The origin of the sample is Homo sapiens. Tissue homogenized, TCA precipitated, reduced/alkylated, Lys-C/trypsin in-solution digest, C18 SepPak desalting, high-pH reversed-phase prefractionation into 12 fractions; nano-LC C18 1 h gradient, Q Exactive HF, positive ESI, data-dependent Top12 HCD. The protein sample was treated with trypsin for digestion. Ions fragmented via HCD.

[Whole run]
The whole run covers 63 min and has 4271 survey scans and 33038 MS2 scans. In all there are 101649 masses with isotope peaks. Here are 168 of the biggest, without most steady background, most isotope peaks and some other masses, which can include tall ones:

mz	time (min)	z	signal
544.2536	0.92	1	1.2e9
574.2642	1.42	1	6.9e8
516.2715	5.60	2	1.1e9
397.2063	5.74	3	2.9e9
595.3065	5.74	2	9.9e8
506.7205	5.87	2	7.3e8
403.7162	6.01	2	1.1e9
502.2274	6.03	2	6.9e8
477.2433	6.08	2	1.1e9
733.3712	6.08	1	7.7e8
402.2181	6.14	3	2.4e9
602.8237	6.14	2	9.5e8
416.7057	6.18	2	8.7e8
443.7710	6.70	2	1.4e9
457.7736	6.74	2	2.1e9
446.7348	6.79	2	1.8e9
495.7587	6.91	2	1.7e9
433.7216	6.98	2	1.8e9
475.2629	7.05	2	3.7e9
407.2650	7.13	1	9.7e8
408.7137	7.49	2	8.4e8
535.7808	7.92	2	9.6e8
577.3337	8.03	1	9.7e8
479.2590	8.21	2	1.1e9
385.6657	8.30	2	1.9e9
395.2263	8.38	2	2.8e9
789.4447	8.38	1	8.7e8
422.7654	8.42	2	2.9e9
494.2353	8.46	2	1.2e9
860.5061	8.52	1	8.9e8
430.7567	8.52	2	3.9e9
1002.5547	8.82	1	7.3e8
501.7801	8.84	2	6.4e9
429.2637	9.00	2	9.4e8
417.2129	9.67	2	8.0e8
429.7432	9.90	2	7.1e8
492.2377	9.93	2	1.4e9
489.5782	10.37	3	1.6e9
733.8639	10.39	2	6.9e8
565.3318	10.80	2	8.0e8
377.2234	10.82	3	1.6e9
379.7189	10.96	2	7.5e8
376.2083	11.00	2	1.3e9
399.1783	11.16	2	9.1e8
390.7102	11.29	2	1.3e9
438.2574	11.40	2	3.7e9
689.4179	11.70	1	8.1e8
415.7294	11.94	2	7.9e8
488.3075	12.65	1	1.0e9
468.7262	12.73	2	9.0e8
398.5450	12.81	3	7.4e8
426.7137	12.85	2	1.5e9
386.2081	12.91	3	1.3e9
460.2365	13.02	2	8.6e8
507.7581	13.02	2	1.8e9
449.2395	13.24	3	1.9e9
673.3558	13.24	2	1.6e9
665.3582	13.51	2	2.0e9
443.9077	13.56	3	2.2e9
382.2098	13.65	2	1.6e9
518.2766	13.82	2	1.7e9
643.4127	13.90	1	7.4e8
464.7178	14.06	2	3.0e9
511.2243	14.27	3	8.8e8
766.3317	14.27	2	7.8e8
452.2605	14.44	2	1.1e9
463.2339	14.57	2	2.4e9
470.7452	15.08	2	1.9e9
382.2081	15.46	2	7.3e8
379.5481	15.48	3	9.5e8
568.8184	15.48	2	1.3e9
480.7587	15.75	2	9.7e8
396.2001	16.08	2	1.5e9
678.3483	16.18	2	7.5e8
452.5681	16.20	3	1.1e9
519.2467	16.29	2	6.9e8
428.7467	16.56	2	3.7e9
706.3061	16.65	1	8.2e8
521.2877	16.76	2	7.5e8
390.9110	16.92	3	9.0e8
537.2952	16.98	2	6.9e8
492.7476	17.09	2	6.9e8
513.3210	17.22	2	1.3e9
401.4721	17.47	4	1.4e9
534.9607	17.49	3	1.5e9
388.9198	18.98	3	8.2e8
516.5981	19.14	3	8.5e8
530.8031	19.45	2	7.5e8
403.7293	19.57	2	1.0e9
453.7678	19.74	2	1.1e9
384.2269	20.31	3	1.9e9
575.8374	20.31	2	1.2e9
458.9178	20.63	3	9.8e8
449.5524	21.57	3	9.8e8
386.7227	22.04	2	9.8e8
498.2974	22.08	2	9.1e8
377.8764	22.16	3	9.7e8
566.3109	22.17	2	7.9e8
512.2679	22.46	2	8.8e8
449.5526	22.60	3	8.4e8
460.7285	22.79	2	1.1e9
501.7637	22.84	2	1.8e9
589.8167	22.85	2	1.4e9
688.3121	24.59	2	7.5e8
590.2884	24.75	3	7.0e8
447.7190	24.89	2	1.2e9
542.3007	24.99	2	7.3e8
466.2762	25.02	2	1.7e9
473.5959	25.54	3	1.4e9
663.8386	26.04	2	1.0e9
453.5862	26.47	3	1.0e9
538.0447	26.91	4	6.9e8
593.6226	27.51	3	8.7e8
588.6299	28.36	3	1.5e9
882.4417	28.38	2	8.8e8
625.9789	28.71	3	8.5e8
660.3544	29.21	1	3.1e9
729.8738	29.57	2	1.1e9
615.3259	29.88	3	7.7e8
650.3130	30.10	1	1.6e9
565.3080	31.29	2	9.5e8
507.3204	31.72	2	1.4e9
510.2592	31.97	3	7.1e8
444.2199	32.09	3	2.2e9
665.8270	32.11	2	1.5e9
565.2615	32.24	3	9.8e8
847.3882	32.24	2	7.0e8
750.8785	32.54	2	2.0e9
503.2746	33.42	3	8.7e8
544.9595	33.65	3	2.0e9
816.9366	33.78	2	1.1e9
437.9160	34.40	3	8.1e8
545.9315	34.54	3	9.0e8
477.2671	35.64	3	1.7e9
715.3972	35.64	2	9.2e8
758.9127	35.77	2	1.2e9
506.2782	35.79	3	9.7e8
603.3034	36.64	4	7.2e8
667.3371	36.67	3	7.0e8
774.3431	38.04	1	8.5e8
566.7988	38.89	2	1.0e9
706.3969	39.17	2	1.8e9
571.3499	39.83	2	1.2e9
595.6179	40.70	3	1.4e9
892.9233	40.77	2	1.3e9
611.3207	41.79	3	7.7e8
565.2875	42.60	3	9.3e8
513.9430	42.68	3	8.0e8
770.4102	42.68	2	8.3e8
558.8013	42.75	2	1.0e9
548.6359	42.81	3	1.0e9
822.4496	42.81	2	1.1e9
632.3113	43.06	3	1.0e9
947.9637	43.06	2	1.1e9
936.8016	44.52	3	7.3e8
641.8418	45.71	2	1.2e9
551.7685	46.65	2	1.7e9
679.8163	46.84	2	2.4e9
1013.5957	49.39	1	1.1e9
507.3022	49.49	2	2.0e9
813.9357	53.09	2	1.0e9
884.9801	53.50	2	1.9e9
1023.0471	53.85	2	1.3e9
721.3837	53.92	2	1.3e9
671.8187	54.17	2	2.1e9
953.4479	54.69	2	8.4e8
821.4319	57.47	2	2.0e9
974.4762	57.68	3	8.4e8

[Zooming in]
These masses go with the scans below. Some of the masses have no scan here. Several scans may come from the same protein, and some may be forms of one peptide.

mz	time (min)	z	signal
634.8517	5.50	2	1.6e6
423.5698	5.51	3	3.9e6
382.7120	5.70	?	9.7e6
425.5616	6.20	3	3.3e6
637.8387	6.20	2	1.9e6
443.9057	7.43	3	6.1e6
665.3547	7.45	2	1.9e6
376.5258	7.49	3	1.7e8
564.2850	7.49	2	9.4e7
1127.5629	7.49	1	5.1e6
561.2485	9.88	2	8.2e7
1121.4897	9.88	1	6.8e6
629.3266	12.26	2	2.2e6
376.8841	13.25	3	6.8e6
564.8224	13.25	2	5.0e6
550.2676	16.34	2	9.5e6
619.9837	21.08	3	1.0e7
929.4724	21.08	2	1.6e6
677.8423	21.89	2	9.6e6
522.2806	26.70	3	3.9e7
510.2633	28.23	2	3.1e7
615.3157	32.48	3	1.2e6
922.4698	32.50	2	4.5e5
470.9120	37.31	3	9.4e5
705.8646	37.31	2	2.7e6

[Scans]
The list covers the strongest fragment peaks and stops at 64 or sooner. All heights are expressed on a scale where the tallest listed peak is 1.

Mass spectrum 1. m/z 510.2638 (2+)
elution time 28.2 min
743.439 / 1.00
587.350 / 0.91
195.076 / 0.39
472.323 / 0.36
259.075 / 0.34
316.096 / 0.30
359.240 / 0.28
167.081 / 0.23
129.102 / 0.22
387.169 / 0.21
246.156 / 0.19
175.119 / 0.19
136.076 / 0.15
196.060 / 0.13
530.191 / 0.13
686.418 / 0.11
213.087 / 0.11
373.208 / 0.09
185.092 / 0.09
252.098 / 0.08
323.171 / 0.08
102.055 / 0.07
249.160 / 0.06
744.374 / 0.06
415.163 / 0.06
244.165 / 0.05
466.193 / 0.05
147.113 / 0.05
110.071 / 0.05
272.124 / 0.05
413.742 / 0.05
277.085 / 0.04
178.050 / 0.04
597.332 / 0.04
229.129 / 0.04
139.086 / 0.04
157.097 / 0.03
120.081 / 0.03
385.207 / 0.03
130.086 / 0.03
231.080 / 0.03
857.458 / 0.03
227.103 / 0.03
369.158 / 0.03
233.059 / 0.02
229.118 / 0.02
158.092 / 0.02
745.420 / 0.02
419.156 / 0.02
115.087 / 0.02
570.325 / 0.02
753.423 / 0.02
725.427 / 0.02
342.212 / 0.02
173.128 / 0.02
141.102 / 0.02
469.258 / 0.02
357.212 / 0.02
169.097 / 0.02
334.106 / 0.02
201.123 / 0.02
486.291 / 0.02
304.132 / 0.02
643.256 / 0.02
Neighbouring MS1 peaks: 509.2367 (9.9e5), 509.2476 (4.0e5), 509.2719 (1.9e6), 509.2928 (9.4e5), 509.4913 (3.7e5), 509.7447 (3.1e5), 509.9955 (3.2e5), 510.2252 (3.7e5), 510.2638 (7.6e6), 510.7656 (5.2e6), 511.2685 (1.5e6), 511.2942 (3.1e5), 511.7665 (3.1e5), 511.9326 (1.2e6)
Assigned peaks: y1+ +R at 175.119; y2+ +A at 246.156; y3+ +I at 359.240; y4+ +I at 472.323; y5+ +D at 587.350; y6+ +V at 686.418; y7+ +G at 743.439; b2+ +EM[Oxidation] at 277.085; b3+ +G at 334.106; y1-NH3+ at 158.092; y2-NH3+ at 229.129; y3-NH3+ at 342.212; y5-NH3+ at 570.325; y7-H2O+ at 725.427; b2-CH4SO+ at 213.087; b2-H2O+ at 259.075; b3-H2O+ at 316.096; b4-H2O+ at 415.163; b5-H2O+ at 530.191; a1+ at 102.055; internal GV-CO at 129.102; internal GV at 157.097; internal DI-CO at 201.123; internal DI at 229.118; internal GVD at 272.124; internal M[Oxidation]GV at 304.132; internal GVDI at 385.207; internal M[Oxidation]GVD at 419.156
Putative IDs:
1) EM[Oxidation]GVDIIAR: 0.99

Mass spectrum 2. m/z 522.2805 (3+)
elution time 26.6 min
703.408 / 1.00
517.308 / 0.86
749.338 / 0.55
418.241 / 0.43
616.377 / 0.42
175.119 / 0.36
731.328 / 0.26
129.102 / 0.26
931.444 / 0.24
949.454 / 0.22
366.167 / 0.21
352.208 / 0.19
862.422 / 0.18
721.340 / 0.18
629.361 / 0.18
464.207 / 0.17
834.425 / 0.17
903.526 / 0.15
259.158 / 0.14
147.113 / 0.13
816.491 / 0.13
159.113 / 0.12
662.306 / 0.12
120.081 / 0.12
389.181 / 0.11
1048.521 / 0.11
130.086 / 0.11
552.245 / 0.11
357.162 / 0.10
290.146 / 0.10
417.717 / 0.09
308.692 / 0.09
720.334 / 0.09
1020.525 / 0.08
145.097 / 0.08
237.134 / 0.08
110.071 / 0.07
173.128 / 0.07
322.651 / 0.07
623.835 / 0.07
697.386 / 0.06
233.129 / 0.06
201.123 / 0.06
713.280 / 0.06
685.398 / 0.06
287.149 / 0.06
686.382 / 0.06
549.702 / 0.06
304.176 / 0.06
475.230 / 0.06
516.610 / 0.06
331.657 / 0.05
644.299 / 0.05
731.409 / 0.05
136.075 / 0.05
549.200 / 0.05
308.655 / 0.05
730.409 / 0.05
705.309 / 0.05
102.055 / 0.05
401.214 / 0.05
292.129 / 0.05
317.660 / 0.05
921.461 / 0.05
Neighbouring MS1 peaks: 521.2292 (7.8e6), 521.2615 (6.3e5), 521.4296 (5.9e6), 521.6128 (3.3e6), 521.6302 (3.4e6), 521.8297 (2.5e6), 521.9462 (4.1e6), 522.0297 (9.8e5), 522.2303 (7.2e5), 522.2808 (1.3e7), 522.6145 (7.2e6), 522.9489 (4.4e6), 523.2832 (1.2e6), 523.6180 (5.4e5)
Assigned peaks: y1+ +R at 175.119; y2+ +D at 290.146; y3+ +K at 418.241; y4+ +V at 517.308; y4++ at 259.158; y5+ +V at 616.377; y5++ at 308.692; y6+ +S at 703.408; y6++ at 352.208; y7+ +L at 816.491; y8+ +S at 903.526; b2+ +FR at 304.176; b3+ +C[Carbamidomethyl] at 464.207; b5+ +PT at 662.306; b5++ at 331.657; b6+ +S at 749.338; b7+ +L at 862.422; b8+ +S at 949.454; b8++ at 475.230; b9+ +V at 1048.521; y3-NH3+ at 401.214; y6-H2O+ at 685.398; y6-NH3+ at 686.382; b2-NH3+ at 287.149; b5-H2O+ at 644.299; b5-H2O++ at 322.651; b6-H2O+ at 731.328; b6-H2O++ at 366.167; b8-H2O+ at 931.444; a6+ at 721.340; a7+ at 834.425; a8+ at 921.461; a9+ at 1020.525; internal SL-CO at 173.128; internal SL at 201.123; immonium F at 120.081
Putative IDs:
1) FRC[Carbamidomethyl]PTSLSVVKDR: 0.99
Probable co-eluting peptide: PYQYPALTPEQKK/3 at m/z 521.61, with y1+ at 147.113; b3+ at 389.181; b4+ at 552.245; y5+ at 629.361; b6+ at 720.334; y6+ at 730.409

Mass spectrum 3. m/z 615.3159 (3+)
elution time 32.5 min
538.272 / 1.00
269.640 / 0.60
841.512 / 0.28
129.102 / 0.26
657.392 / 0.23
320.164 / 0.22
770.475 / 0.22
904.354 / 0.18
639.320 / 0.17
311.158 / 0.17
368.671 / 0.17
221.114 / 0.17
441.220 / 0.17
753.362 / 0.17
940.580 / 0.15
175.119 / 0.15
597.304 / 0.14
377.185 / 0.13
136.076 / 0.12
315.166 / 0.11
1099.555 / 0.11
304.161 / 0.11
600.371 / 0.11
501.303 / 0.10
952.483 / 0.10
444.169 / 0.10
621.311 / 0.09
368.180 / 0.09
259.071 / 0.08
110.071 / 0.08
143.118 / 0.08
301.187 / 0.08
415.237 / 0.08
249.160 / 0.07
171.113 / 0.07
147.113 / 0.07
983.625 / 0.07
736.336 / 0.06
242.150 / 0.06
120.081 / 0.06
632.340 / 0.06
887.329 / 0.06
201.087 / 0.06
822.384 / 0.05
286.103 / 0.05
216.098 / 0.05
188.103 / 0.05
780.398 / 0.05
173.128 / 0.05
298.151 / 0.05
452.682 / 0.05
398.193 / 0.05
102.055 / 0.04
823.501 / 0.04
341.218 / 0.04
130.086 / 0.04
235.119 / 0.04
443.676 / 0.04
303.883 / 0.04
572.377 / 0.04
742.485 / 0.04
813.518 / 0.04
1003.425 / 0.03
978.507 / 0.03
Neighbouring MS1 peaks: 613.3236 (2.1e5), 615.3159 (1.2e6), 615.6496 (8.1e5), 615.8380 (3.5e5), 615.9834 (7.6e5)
Assigned peaks: y1+ +R at 175.119; y2+ +E at 304.161; y3+ +H at 441.220; y3++ at 221.114; y4+ +P at 538.272; y4++ at 269.640; y5+ +T at 639.320; y5++ at 320.164; y6+ +N at 753.362; y6++ at 377.185; y7+ +C[Trioxidation] at 904.354; y7++ at 452.682; y8+ +V at 1003.425; b5+ at 501.303; b6+ +V at 600.371; b7+ +G at 657.392; b8+ +L at 770.475; b9+ +A at 841.512; b10+ +V at 940.580; y5-H2O+ at 621.311; y5-H2O++ at 311.158; y6-NH3+ at 736.336; y6-H2O++ at 368.180; y6-NH3++ at 368.671; y7-NH3+ at 887.329; y7-H2O++ at 443.676; y7-NH3++ at 444.169; b5-H2O++ at 242.150; b9-H2O+ at 823.501; a6+ at 572.377; a8+ at 742.485; a9+ at 813.518; internal GL-CO at 143.118; internal GL at 171.113; internal NT-CO at 188.103; internal NT at 216.098; internal PH at 235.119; internal VGLA at 341.218; immonium E at 102.055; immonium H at 110.071
Putative IDs:
1) KTTGLVGLAVC[Trioxidation]NTPHER: 0.90

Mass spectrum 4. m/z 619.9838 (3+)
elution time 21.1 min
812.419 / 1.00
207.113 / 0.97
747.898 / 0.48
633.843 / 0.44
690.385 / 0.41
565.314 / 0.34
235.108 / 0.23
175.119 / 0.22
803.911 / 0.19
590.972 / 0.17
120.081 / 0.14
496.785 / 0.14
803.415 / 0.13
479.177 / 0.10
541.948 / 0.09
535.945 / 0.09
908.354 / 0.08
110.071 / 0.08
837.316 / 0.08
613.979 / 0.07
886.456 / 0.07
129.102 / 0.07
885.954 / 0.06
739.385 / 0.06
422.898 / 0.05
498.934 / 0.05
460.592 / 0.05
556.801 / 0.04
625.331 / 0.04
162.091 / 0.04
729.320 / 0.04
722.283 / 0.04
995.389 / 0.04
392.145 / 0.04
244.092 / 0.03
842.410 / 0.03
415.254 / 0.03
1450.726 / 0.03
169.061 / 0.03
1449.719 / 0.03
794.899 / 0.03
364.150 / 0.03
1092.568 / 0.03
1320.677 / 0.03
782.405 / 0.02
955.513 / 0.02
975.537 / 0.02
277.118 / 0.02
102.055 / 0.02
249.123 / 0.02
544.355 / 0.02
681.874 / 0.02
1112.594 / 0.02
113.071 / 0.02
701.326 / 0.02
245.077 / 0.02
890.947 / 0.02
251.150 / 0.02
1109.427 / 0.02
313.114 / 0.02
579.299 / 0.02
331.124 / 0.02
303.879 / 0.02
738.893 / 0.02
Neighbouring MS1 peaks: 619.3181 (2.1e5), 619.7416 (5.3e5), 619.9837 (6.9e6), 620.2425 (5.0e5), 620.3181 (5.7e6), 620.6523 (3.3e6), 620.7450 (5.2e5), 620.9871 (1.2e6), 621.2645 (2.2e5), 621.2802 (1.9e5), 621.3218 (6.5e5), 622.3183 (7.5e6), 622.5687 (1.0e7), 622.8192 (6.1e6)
Assigned peaks: y1+ +R at 175.119; y4+ +QIK at 544.355; y6++ +RE at 415.254; y7++ +Y at 496.785; y8++ +H at 565.314; y9++ +H at 633.843; y10++ +I at 690.385; y11++ +D at 747.898; y11+++ at 498.934; y12++ +E at 812.419; y12+++ at 541.948; y13++ +F at 885.954; y13+++ at 590.972; b2+ +SF at 235.108; b3+ +E at 364.150; b4+ +D at 479.177; b6+ +IH at 729.320; b13++ at 842.410; y7-NH3+ at 975.537; y8-NH3+ at 1112.594; y8-NH3++ at 556.801; y9-NH3++ at 625.331; y10-NH3++ at 681.874; y11-H2O++ at 738.893; y11-NH3++ at 739.385; y12-H2O++ at 803.415; y12-NH3++ at 803.911; a2+ at 207.113; a6+ at 701.326; p-H2O+++ at 613.979; internal ED at 245.077; internal FE-CO at 249.123; internal IH at 251.150; internal FE at 277.118; internal FED at 392.145; immonium E at 102.055; immonium H at 110.071; immonium F at 120.081; y13++ M+1 at 886.456
Putative IDs:
1) SFEDIHHYREQIKR: 0.99

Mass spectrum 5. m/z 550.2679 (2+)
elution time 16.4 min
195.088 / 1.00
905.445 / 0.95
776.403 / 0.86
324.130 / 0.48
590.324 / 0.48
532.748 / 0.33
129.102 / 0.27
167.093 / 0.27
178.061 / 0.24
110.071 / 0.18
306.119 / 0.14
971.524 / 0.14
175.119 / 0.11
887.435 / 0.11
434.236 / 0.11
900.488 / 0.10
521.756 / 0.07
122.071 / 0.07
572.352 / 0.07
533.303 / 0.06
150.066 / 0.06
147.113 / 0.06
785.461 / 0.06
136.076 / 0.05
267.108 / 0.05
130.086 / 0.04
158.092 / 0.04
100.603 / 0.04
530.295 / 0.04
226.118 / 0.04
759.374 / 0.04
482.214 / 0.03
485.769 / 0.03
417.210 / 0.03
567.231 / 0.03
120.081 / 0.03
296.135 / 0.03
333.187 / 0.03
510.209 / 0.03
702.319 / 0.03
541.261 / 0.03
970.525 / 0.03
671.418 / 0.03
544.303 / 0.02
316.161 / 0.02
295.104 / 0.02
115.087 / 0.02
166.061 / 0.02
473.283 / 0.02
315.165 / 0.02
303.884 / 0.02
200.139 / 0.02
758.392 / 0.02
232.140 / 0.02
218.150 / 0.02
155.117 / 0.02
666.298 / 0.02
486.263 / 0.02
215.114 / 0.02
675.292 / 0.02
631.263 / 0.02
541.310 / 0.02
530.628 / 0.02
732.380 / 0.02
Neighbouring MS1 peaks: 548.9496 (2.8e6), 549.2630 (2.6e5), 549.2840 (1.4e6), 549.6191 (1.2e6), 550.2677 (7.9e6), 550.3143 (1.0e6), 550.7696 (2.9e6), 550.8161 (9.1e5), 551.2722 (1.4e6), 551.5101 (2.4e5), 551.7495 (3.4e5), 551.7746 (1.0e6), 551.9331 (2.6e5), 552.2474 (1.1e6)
Assigned peaks: y1+ +R at 175.119; y2+ +G at 232.140; y3+ +T at 333.187; y4+ +T at 434.236; y5+ +V at 533.303; y6+ +G at 590.324; y7+ +W at 776.403; y8+ +E at 905.445; y9++ +H at 521.756; b2+ +GH at 195.088; b3+ +E at 324.130; b4+ +W at 510.209; b5+ +G at 567.231; b6+ +V at 666.298; y1-NH3+ at 158.092; y2-NH3+ at 215.114; y3-NH3+ at 316.161; y4-NH3+ at 417.210; y7-H2O+ at 758.392; y7-NH3+ at 759.374; y8-H2O+ at 887.435; b3-H2O+ at 306.119; a2+ at 167.093; a3+ at 296.135; a4+ at 482.214; p-H2O++ at 541.261; internal HE at 267.108; immonium H at 110.071
Putative IDs:
1) GHEWGVTTGR: 0.99
Probable co-eluting peptide: KADNVVNIAR/2 at m/z 550.32, with b2+ at 200.139; b3+ at 315.165; y4+ at 473.283; y5+ at 572.352; y6+ at 671.418; y7+ at 785.461; y8+ at 900.488; y9+ at 971.524

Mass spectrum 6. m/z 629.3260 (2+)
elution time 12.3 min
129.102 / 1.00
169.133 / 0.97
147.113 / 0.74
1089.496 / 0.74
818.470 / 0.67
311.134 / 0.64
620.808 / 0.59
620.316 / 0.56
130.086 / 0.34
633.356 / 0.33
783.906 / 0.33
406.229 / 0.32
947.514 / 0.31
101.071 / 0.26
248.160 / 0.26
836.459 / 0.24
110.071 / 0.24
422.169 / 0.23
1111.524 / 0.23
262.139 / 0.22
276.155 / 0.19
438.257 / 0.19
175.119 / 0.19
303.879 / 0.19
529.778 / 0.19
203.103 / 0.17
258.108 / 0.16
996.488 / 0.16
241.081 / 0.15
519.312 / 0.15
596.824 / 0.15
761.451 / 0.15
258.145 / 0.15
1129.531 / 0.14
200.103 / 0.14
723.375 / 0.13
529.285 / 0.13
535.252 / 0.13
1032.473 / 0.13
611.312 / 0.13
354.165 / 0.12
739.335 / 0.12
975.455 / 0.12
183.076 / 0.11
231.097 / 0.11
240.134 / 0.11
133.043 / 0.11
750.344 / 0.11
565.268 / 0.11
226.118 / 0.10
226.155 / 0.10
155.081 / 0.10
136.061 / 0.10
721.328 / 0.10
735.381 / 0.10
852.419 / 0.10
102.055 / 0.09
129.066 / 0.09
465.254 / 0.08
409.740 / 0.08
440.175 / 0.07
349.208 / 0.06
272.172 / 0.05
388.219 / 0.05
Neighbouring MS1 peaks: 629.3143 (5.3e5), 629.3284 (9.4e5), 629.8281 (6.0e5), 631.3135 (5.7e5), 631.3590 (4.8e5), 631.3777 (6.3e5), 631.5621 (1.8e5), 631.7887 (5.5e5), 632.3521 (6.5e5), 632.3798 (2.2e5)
Assigned peaks: y1+ +K at 147.113; y2+ +T at 248.160; y3+ +T at 349.208; y4+ +G at 406.229; y5+ +I at 519.312; y6+ +N at 633.356; y7+ +K at 761.451; y8+ +G at 818.470; y8++ at 409.740; y9+ +E at 947.514; b2+ +[Gln->pyro-Glu]-QA at 183.076; b3+ +Q at 311.134; b4+ +E at 440.175; b7+ +GKN at 739.335; b8+ +I at 852.419; y1-H2O+ at 129.102; y1-NH3+ at 130.086; y4-H2O+ at 388.219; y9-H2O++ at 465.254; y10-H2O++ at 529.285; y10-NH3++ at 529.778; b4-H2O+ at 422.169; b7-H2O+ at 721.328; a2+ at 155.081; p-H2O++ at 620.316; p-NH3++ at 620.808; internal AQ at 200.103; internal TT at 203.103; internal QE at 258.108; immonium Q at 101.071; immonium E at 102.055
Putative IDs:
1) [Gln->pyro-Glu]-QAQEGKNIGTTK: 0.99

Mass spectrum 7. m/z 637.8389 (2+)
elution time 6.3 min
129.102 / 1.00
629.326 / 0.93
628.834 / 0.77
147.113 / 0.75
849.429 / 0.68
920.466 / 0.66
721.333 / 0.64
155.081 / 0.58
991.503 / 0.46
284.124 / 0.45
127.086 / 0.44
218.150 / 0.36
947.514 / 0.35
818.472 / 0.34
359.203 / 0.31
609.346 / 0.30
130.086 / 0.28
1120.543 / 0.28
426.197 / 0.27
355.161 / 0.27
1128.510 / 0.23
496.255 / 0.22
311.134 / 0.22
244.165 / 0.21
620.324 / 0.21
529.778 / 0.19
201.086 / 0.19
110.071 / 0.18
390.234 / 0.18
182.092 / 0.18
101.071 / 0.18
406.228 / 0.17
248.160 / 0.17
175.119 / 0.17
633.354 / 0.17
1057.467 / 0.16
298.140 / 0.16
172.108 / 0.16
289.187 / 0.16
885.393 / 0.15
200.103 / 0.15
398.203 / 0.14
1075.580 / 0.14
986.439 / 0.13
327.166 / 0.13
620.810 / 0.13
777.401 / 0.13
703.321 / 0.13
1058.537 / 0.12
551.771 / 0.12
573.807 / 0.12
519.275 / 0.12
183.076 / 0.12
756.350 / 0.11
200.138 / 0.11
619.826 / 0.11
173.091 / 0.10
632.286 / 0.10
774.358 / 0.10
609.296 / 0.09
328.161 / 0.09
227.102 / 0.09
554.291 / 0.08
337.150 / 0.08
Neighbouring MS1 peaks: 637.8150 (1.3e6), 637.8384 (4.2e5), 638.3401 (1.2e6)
Against scan 6, the neutral mass is about 17.03 Da heavier. The peaks in common include scan 6's y1+, y2+, y4+, y6+, y8+ and y9+. Moved by the same mass: scan 6's b2+ to 200.103, b3+ to 328.161.
Assigned peaks: y1+ +K at 147.113; y2+ +T at 248.160; y4+ +GT at 406.228; y6+ +NI at 633.354; y8+ +GK at 818.472; y9+ +E at 947.514; y10+ +Q at 1075.580; y11++ +A at 573.807; b2+ +QA at 200.103; b3+ +Q at 328.161; y1-H2O+ at 129.102; y1-NH3+ at 130.086; y10-NH3+ at 1058.537; y10-NH3++ at 529.778; b2-H2O+ at 182.092; b2-NH3+ at 183.076; b3-NH3+ at 311.134; a1+ at 101.071; a2+ at 172.108; p-H2O++ at 628.834; p-NH3++ at 629.326
Putative IDs:
1) QAQEGKNIGTTK: 0.99

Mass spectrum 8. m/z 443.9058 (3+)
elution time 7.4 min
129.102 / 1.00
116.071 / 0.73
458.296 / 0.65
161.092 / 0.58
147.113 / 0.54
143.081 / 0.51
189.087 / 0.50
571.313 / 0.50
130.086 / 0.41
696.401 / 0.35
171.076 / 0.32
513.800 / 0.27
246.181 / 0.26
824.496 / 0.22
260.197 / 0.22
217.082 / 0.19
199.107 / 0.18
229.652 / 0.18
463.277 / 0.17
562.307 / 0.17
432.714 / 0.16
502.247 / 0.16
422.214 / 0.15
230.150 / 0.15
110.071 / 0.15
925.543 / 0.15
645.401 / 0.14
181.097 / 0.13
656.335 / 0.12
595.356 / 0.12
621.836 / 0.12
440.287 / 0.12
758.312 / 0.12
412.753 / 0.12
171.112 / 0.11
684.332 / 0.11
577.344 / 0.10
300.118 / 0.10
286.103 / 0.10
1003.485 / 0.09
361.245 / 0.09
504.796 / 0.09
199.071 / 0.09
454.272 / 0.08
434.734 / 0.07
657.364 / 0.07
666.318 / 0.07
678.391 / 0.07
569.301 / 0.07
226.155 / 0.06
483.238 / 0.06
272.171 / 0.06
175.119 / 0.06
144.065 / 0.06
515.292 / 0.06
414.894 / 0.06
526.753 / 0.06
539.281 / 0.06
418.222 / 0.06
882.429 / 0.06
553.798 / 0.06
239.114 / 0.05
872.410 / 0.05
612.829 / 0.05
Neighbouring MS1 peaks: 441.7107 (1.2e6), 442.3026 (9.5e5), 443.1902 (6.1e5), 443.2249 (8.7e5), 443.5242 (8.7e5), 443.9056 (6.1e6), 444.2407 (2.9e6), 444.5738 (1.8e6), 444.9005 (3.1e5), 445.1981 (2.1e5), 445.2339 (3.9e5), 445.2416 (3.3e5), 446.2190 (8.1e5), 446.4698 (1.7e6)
Assigned peaks: y1+ +K at 147.113; y2+ +I at 260.197; y3+ +T at 361.245; y4+ +P at 458.296; y4++ at 229.652; y5+ +H at 595.356; y6+ +T at 696.401; y7+ +K at 824.496; y7++ at 412.753; y8+ +T at 925.543; y8++ at 463.277; y9++ +T at 513.800; y10++ +D at 571.313; y11++ +T at 621.836; y11+++ at 414.894; b2+ +ST at 189.087; b8+ at 872.410; y1-H2O+ at 129.102; y1-NH3+ at 130.086; y4-H2O+ at 440.287; y5-H2O+ at 577.344; y6-H2O+ at 678.391; y8-H2O++ at 454.272; y9-H2O++ at 504.796; y10-H2O++ at 562.307; y11-H2O++ at 612.829; b2-H2O+ at 171.076; b3-H2O+ at 286.103; b10-H2O++ at 526.753; a2+ at 161.092; internal PT-CO at 171.112; internal PT-H2O at 181.097; internal TD-H2O at 199.071; internal PT at 199.107; internal TD at 217.082; internal TK at 230.150; internal TH at 239.114; immonium H at 110.071
Putative IDs:
1) STDTTKTHPTIK: 0.99

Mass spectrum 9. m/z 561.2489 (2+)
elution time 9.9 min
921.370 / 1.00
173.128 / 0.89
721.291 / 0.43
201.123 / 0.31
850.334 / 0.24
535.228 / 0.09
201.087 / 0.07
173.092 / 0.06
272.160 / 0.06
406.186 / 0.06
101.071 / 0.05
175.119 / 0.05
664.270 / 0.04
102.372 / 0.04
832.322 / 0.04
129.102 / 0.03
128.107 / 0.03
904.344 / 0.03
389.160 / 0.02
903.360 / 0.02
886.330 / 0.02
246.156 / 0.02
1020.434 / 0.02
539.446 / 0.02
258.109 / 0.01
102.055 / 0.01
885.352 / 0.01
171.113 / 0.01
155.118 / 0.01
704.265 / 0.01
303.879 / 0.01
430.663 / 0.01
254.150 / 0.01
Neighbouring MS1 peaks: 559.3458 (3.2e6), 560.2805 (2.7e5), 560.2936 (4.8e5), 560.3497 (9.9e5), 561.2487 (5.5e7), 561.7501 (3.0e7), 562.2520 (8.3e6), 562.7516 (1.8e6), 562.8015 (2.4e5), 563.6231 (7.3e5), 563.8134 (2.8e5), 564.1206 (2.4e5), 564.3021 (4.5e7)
Assigned peaks: y1+ +R at 175.119; y2+ +A at 246.156; y3+ +C[Carbamidomethyl] at 406.186; y4+ +E at 535.228; y5+ +E at 664.270; y6+ +G at 721.291; y7+ +E at 850.334; y8+ +A at 921.370; y9+ +V at 1020.434; b2+ +TV at 201.123; b3+ +A at 272.160; y3-NH3+ at 389.160; y6-NH3+ at 704.265; y7-H2O+ at 832.322; y8-H2O+ at 903.360; y8-NH3+ at 904.344; b3-H2O+ at 254.150; a2+ at 173.128; internal VA at 171.113; internal AE-CO at 173.092; internal AE at 201.087; internal AEG at 258.109; immonium E at 102.055
Putative IDs:
1) TVAEGEEC[Carbamidomethyl]AR: 0.99

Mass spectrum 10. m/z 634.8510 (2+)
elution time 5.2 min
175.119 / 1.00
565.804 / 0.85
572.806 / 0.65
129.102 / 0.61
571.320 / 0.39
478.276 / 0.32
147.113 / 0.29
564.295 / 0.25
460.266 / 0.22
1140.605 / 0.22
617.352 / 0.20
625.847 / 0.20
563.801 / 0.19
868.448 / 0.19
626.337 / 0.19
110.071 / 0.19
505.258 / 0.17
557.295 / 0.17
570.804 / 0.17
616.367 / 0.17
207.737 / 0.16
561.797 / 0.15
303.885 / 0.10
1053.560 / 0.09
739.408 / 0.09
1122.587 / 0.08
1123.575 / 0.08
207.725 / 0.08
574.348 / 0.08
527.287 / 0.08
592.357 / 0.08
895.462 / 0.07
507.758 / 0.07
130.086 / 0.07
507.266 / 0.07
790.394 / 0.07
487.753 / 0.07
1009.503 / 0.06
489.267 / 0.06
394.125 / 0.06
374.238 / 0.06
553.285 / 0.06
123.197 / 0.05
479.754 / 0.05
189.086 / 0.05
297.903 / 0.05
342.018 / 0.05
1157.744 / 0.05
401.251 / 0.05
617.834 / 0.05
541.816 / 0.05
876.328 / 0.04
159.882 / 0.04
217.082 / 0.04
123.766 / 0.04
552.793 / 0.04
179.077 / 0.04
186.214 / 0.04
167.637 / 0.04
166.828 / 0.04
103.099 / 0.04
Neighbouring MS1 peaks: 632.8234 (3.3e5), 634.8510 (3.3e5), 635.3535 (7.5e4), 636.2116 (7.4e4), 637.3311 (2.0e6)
Assigned peaks: y1+ +K at 147.113; y3+ +NI at 374.238; y4+ +D at 489.267; y6+ +HI at 739.408; y7+ +E at 868.448; y9+ +GK at 1053.560; y9++ at 527.287; y10+ +S at 1140.605; y10++ at 570.804; b4+ at 401.251; b8+ at 895.462; b9+ +N at 1009.503; b9++ at 505.258; b10+ +I at 1122.587; b10++ at 561.797; y1-H2O+ at 129.102; y1-NH3+ at 130.086; y10-NH3+ at 1123.575; b10-H2O++ at 552.793; b10-NH3++ at 553.285; p-H2O++ at 625.847; p-NH3++ at 626.337; immonium H at 110.071
Putative IDs:
1) KSGKEHIDNIK: 0.99

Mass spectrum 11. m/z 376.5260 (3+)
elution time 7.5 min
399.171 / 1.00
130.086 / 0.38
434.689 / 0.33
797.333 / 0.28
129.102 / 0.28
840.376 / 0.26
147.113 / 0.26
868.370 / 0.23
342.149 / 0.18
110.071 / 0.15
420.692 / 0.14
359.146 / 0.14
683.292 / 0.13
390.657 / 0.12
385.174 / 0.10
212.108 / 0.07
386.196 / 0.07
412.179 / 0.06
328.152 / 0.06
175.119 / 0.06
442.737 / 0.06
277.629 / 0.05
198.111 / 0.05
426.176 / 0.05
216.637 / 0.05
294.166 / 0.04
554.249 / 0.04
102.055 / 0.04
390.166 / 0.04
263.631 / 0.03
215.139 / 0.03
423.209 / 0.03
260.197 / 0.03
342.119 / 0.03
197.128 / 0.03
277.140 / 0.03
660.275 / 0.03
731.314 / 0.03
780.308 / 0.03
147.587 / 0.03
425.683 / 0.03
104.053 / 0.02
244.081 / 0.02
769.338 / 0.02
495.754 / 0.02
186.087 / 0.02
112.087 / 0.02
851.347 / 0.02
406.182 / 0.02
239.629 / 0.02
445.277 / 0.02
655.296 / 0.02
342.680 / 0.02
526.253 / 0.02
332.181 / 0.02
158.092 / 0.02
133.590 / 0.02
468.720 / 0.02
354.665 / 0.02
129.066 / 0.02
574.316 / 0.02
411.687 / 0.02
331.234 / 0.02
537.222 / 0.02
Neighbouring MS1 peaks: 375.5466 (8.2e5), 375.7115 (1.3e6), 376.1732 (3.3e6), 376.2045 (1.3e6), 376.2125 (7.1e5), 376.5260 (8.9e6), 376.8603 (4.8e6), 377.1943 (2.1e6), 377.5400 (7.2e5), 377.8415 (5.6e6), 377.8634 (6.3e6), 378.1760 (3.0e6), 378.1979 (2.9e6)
Assigned peaks: y1+ +K at 147.113; y2+ +I at 260.197; y3+ +A at 331.234; y4+ +N at 445.277; y5+ +E at 574.316; y8++ +REM at 495.754; b2+ +HR at 294.166; b2++ at 147.587; b3+ +E at 423.209; b3++ at 212.108; b4+ +M at 554.249; b4++ at 277.629; b5+ +E at 683.292; b5++ at 342.149; b6+ +N at 797.333; b6++ at 399.171; b7+ +A at 868.370; b7++ at 434.689; y1-H2O+ at 129.102; y1-NH3+ at 130.086; b2-NH3+ at 277.140; b3-NH3+ at 406.182; b4-NH3+ at 537.222; b6-NH3+ at 780.308; b6-H2O++ at 390.166; b6-NH3++ at 390.657; b7-NH3+ at 851.347; b7-H2O++ at 425.683; b7-NH3++ at 426.176; a4+ at 526.253; a5+ at 655.296; a6+ at 769.338; a7+ at 840.376; internal NA-CO at 158.092; internal NA at 186.087; immonium E at 102.055; immonium M at 104.053; immonium H at 110.071; immonium R-NH3 at 112.087
Putative IDs:
1) HREMENAIK: 0.99

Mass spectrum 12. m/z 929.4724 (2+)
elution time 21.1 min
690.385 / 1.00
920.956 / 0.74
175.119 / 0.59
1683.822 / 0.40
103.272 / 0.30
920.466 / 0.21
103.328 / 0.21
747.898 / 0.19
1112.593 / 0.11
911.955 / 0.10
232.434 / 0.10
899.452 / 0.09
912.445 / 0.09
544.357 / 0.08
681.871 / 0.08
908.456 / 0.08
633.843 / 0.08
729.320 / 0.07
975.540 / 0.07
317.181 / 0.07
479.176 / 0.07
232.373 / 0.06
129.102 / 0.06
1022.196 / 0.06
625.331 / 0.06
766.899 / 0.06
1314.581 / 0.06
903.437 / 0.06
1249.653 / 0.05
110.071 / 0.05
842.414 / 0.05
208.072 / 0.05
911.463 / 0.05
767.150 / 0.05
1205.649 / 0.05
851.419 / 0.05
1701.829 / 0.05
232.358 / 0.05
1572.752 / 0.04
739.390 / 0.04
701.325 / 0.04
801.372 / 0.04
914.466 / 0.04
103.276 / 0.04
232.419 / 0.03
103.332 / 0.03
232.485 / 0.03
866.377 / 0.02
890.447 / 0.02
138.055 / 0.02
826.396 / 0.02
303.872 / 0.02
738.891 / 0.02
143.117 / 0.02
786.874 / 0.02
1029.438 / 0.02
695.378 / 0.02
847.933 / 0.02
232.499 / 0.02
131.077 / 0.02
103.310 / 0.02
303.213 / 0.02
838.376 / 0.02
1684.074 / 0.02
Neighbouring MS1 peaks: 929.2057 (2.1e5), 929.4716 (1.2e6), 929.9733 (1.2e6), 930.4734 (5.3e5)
Same neutral mass as scan 4, at another charge and at about the same time. Recurring here: that scan's b4+, b6+, b13++, y1+, y4+, y9++, y10++ and y11++.
Assigned peaks: y1+ +R at 175.119; y2+ +K at 303.213; y4+ +QI at 544.357; y9++ at 633.843; y10++ +I at 690.385; y11++ +D at 747.898; b4+ at 479.176; b6+ +IH at 729.320; b7+ +H at 866.377; b8+ +Y at 1029.438; b10+ +RE at 1314.581; b13+ +QIK at 1683.822; b13++ at 842.414; y7-NH3+ at 975.540; y8-NH3+ at 1112.593; y9-NH3+ at 1249.653; y9-NH3++ at 625.331; y10-NH3++ at 681.871; y11-H2O++ at 738.891; y11-NH3++ at 739.390; a6+ at 701.325; p-H2O++ at 920.466; p-NH3++ at 920.956; immonium H at 110.071
Putative IDs:
1) SFEDIHHYREQIKR: 0.99

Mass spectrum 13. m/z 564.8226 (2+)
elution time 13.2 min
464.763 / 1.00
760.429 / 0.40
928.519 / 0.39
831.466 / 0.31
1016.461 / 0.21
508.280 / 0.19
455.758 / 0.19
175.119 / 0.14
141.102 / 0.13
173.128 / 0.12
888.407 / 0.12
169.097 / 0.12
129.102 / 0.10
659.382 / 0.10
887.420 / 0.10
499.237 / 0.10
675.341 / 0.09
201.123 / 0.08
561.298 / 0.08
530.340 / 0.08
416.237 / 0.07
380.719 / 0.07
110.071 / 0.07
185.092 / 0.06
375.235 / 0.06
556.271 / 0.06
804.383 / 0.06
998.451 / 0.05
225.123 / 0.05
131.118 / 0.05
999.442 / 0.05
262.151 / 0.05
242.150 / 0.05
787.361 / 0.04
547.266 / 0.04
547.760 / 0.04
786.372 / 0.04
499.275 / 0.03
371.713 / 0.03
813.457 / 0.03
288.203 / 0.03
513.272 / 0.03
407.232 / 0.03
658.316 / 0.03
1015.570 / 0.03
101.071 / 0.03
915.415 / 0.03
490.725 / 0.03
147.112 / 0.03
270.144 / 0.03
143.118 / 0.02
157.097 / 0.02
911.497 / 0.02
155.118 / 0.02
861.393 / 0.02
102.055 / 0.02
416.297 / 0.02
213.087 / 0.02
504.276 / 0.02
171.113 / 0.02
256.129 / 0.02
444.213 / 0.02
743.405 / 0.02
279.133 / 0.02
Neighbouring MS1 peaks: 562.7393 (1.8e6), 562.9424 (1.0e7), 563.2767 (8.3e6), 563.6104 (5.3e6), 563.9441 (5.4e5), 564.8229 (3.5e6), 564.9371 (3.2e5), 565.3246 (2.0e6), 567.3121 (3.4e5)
Assigned peaks: y1+ +R at 175.119; y2+ +L at 288.203; y3+ +K at 416.297; y4+ +N at 530.340; y5+ +E at 659.382; y6+ +T at 760.429; y6++ at 380.719; y7+ +A at 831.466; y7++ at 416.237; y8+ +P at 928.519; y8++ at 464.763; y9++ +S at 508.280; b2+ +LS at 201.123; y6-NH3+ at 743.405; y6-H2O++ at 371.713; y7-H2O+ at 813.457; y7-H2O++ at 407.232; y8-NH3+ at 911.497; y8-H2O++ at 455.758; y9-H2O++ at 499.275; a2+ at 173.128; internal PA-CO at 141.102; internal SP-CO at 157.097; internal PA at 169.097; internal SP at 185.092; internal SPA at 256.129; internal PAT at 270.144; immonium E at 102.055
Putative IDs:
1) LSPATENKLR: 0.99

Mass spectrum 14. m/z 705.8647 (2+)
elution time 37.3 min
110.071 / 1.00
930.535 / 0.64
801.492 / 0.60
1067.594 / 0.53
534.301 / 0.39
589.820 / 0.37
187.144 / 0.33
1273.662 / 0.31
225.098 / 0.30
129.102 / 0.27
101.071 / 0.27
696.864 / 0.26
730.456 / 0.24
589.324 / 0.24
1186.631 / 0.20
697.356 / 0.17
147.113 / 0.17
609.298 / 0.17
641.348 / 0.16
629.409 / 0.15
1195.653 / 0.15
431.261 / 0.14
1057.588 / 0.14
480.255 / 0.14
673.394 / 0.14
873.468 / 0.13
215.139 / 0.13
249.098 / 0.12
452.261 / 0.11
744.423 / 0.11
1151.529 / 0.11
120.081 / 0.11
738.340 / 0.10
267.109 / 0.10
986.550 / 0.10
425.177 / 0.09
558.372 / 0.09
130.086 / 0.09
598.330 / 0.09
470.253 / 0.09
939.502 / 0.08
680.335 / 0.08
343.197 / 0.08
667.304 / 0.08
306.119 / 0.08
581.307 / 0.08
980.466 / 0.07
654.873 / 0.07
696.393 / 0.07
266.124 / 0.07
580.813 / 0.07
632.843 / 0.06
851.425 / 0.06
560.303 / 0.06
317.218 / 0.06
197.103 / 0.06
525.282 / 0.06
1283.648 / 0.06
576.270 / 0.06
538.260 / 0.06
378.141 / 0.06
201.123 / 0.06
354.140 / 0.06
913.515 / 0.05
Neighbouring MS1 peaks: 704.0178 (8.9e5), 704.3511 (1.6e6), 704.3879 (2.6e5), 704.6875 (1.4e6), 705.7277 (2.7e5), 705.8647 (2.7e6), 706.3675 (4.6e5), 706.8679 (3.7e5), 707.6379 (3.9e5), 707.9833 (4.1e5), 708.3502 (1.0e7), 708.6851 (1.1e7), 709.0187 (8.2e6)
Assigned peaks: y1+ +K at 147.113; y3+ +GI at 317.218; y4+ +N at 431.261; y5+ +E at 560.303; y6+ +L at 673.394; y7+ +A at 744.423; y8+ +E at 873.468; y9+ +L at 986.550; y10+ +A at 1057.588; y11+ +E at 1186.631; y12+ +S at 1273.662; b2+ +HS at 225.098; b3+ +E at 354.140; b4+ +A at 425.177; b5+ +L at 538.260; b6+ +E at 667.304; b7+ +A at 738.340; b8+ +L at 851.425; b9+ +E at 980.466; b11+ +NG at 1151.529; b11++ at 576.270; y1-H2O+ at 129.102; y1-NH3+ at 130.086; a2+ at 197.103; p-H2O++ at 696.864; p-NH3++ at 697.356; immonium H at 110.071
Putative IDs:
1) HSEALEALENGIK: 0.99

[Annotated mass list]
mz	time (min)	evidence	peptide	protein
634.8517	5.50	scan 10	KSGKEHIDNIK	CAVIN4
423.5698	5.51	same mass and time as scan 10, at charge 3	KSGKEHIDNIK	CAVIN4
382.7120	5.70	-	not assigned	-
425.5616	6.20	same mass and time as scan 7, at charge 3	QAQEGKNIGTTK	ADSS1
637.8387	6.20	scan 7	QAQEGKNIGTTK	ADSS1
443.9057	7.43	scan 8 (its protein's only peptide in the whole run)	STDTTKTHPTIK	RELA (rests on one peptide)
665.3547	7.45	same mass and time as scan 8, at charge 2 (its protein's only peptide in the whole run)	STDTTKTHPTIK	RELA (rests on one peptide)
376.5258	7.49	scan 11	HREMENAIK	CAVIN4
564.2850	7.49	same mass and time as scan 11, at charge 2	HREMENAIK	CAVIN4
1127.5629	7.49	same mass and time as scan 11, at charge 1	HREMENAIK	CAVIN4
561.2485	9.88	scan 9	TVAEGEEC[Carbamidomethyl]AR	CAVIN4
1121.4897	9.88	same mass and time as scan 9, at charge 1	TVAEGEEC[Carbamidomethyl]AR	CAVIN4
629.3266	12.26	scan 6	[Gln->pyro-Glu]-QAQEGKNIGTTK	ADSS1
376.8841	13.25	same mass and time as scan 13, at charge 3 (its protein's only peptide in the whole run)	LSPATENKLR	NUP93 (rests on one peptide)
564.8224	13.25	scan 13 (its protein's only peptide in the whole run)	LSPATENKLR	NUP93 (rests on one peptide)
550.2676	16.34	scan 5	GHEWGVTTGR	ADSS1
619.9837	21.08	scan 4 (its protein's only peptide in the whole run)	SFEDIHHYREQIKR	KRAS (rests on one peptide)
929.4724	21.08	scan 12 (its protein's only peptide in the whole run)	SFEDIHHYREQIKR	KRAS (rests on one peptide)
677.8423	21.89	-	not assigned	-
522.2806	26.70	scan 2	FRC[Carbamidomethyl]PTSLSVVKDR	CAVIN4
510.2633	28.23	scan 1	EM[Oxidation]GVDIIAR	CAVIN4
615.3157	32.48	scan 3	KTTGLVGLAVC[Trioxidation]NTPHER	NDUFA5
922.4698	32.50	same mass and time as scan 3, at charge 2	KTTGLVGLAVC[Trioxidation]NTPHER	NDUFA5
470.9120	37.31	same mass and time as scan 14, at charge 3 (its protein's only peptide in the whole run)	HSEALEALENGIK	FARP1 (rests on one peptide)
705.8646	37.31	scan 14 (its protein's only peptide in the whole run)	HSEALEALENGIK	FARP1 (rests on one peptide)

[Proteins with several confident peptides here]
- Scans 1, 2, 9, 10 and 11: 5 peptides of Caveolae-associated protein 4 (CAVIN4, Q5BKX8). These scans cover residues 58-66, 139-151, 189-199 and 281-299 of its 364 residues.
- Scans 5, 6 and 7: 2 peptides of Adenylosuccinate synthetase isozyme 1 (ADSS1, Q8N142). These scans cover residues 153-164 and 326-335 of its 457 residues.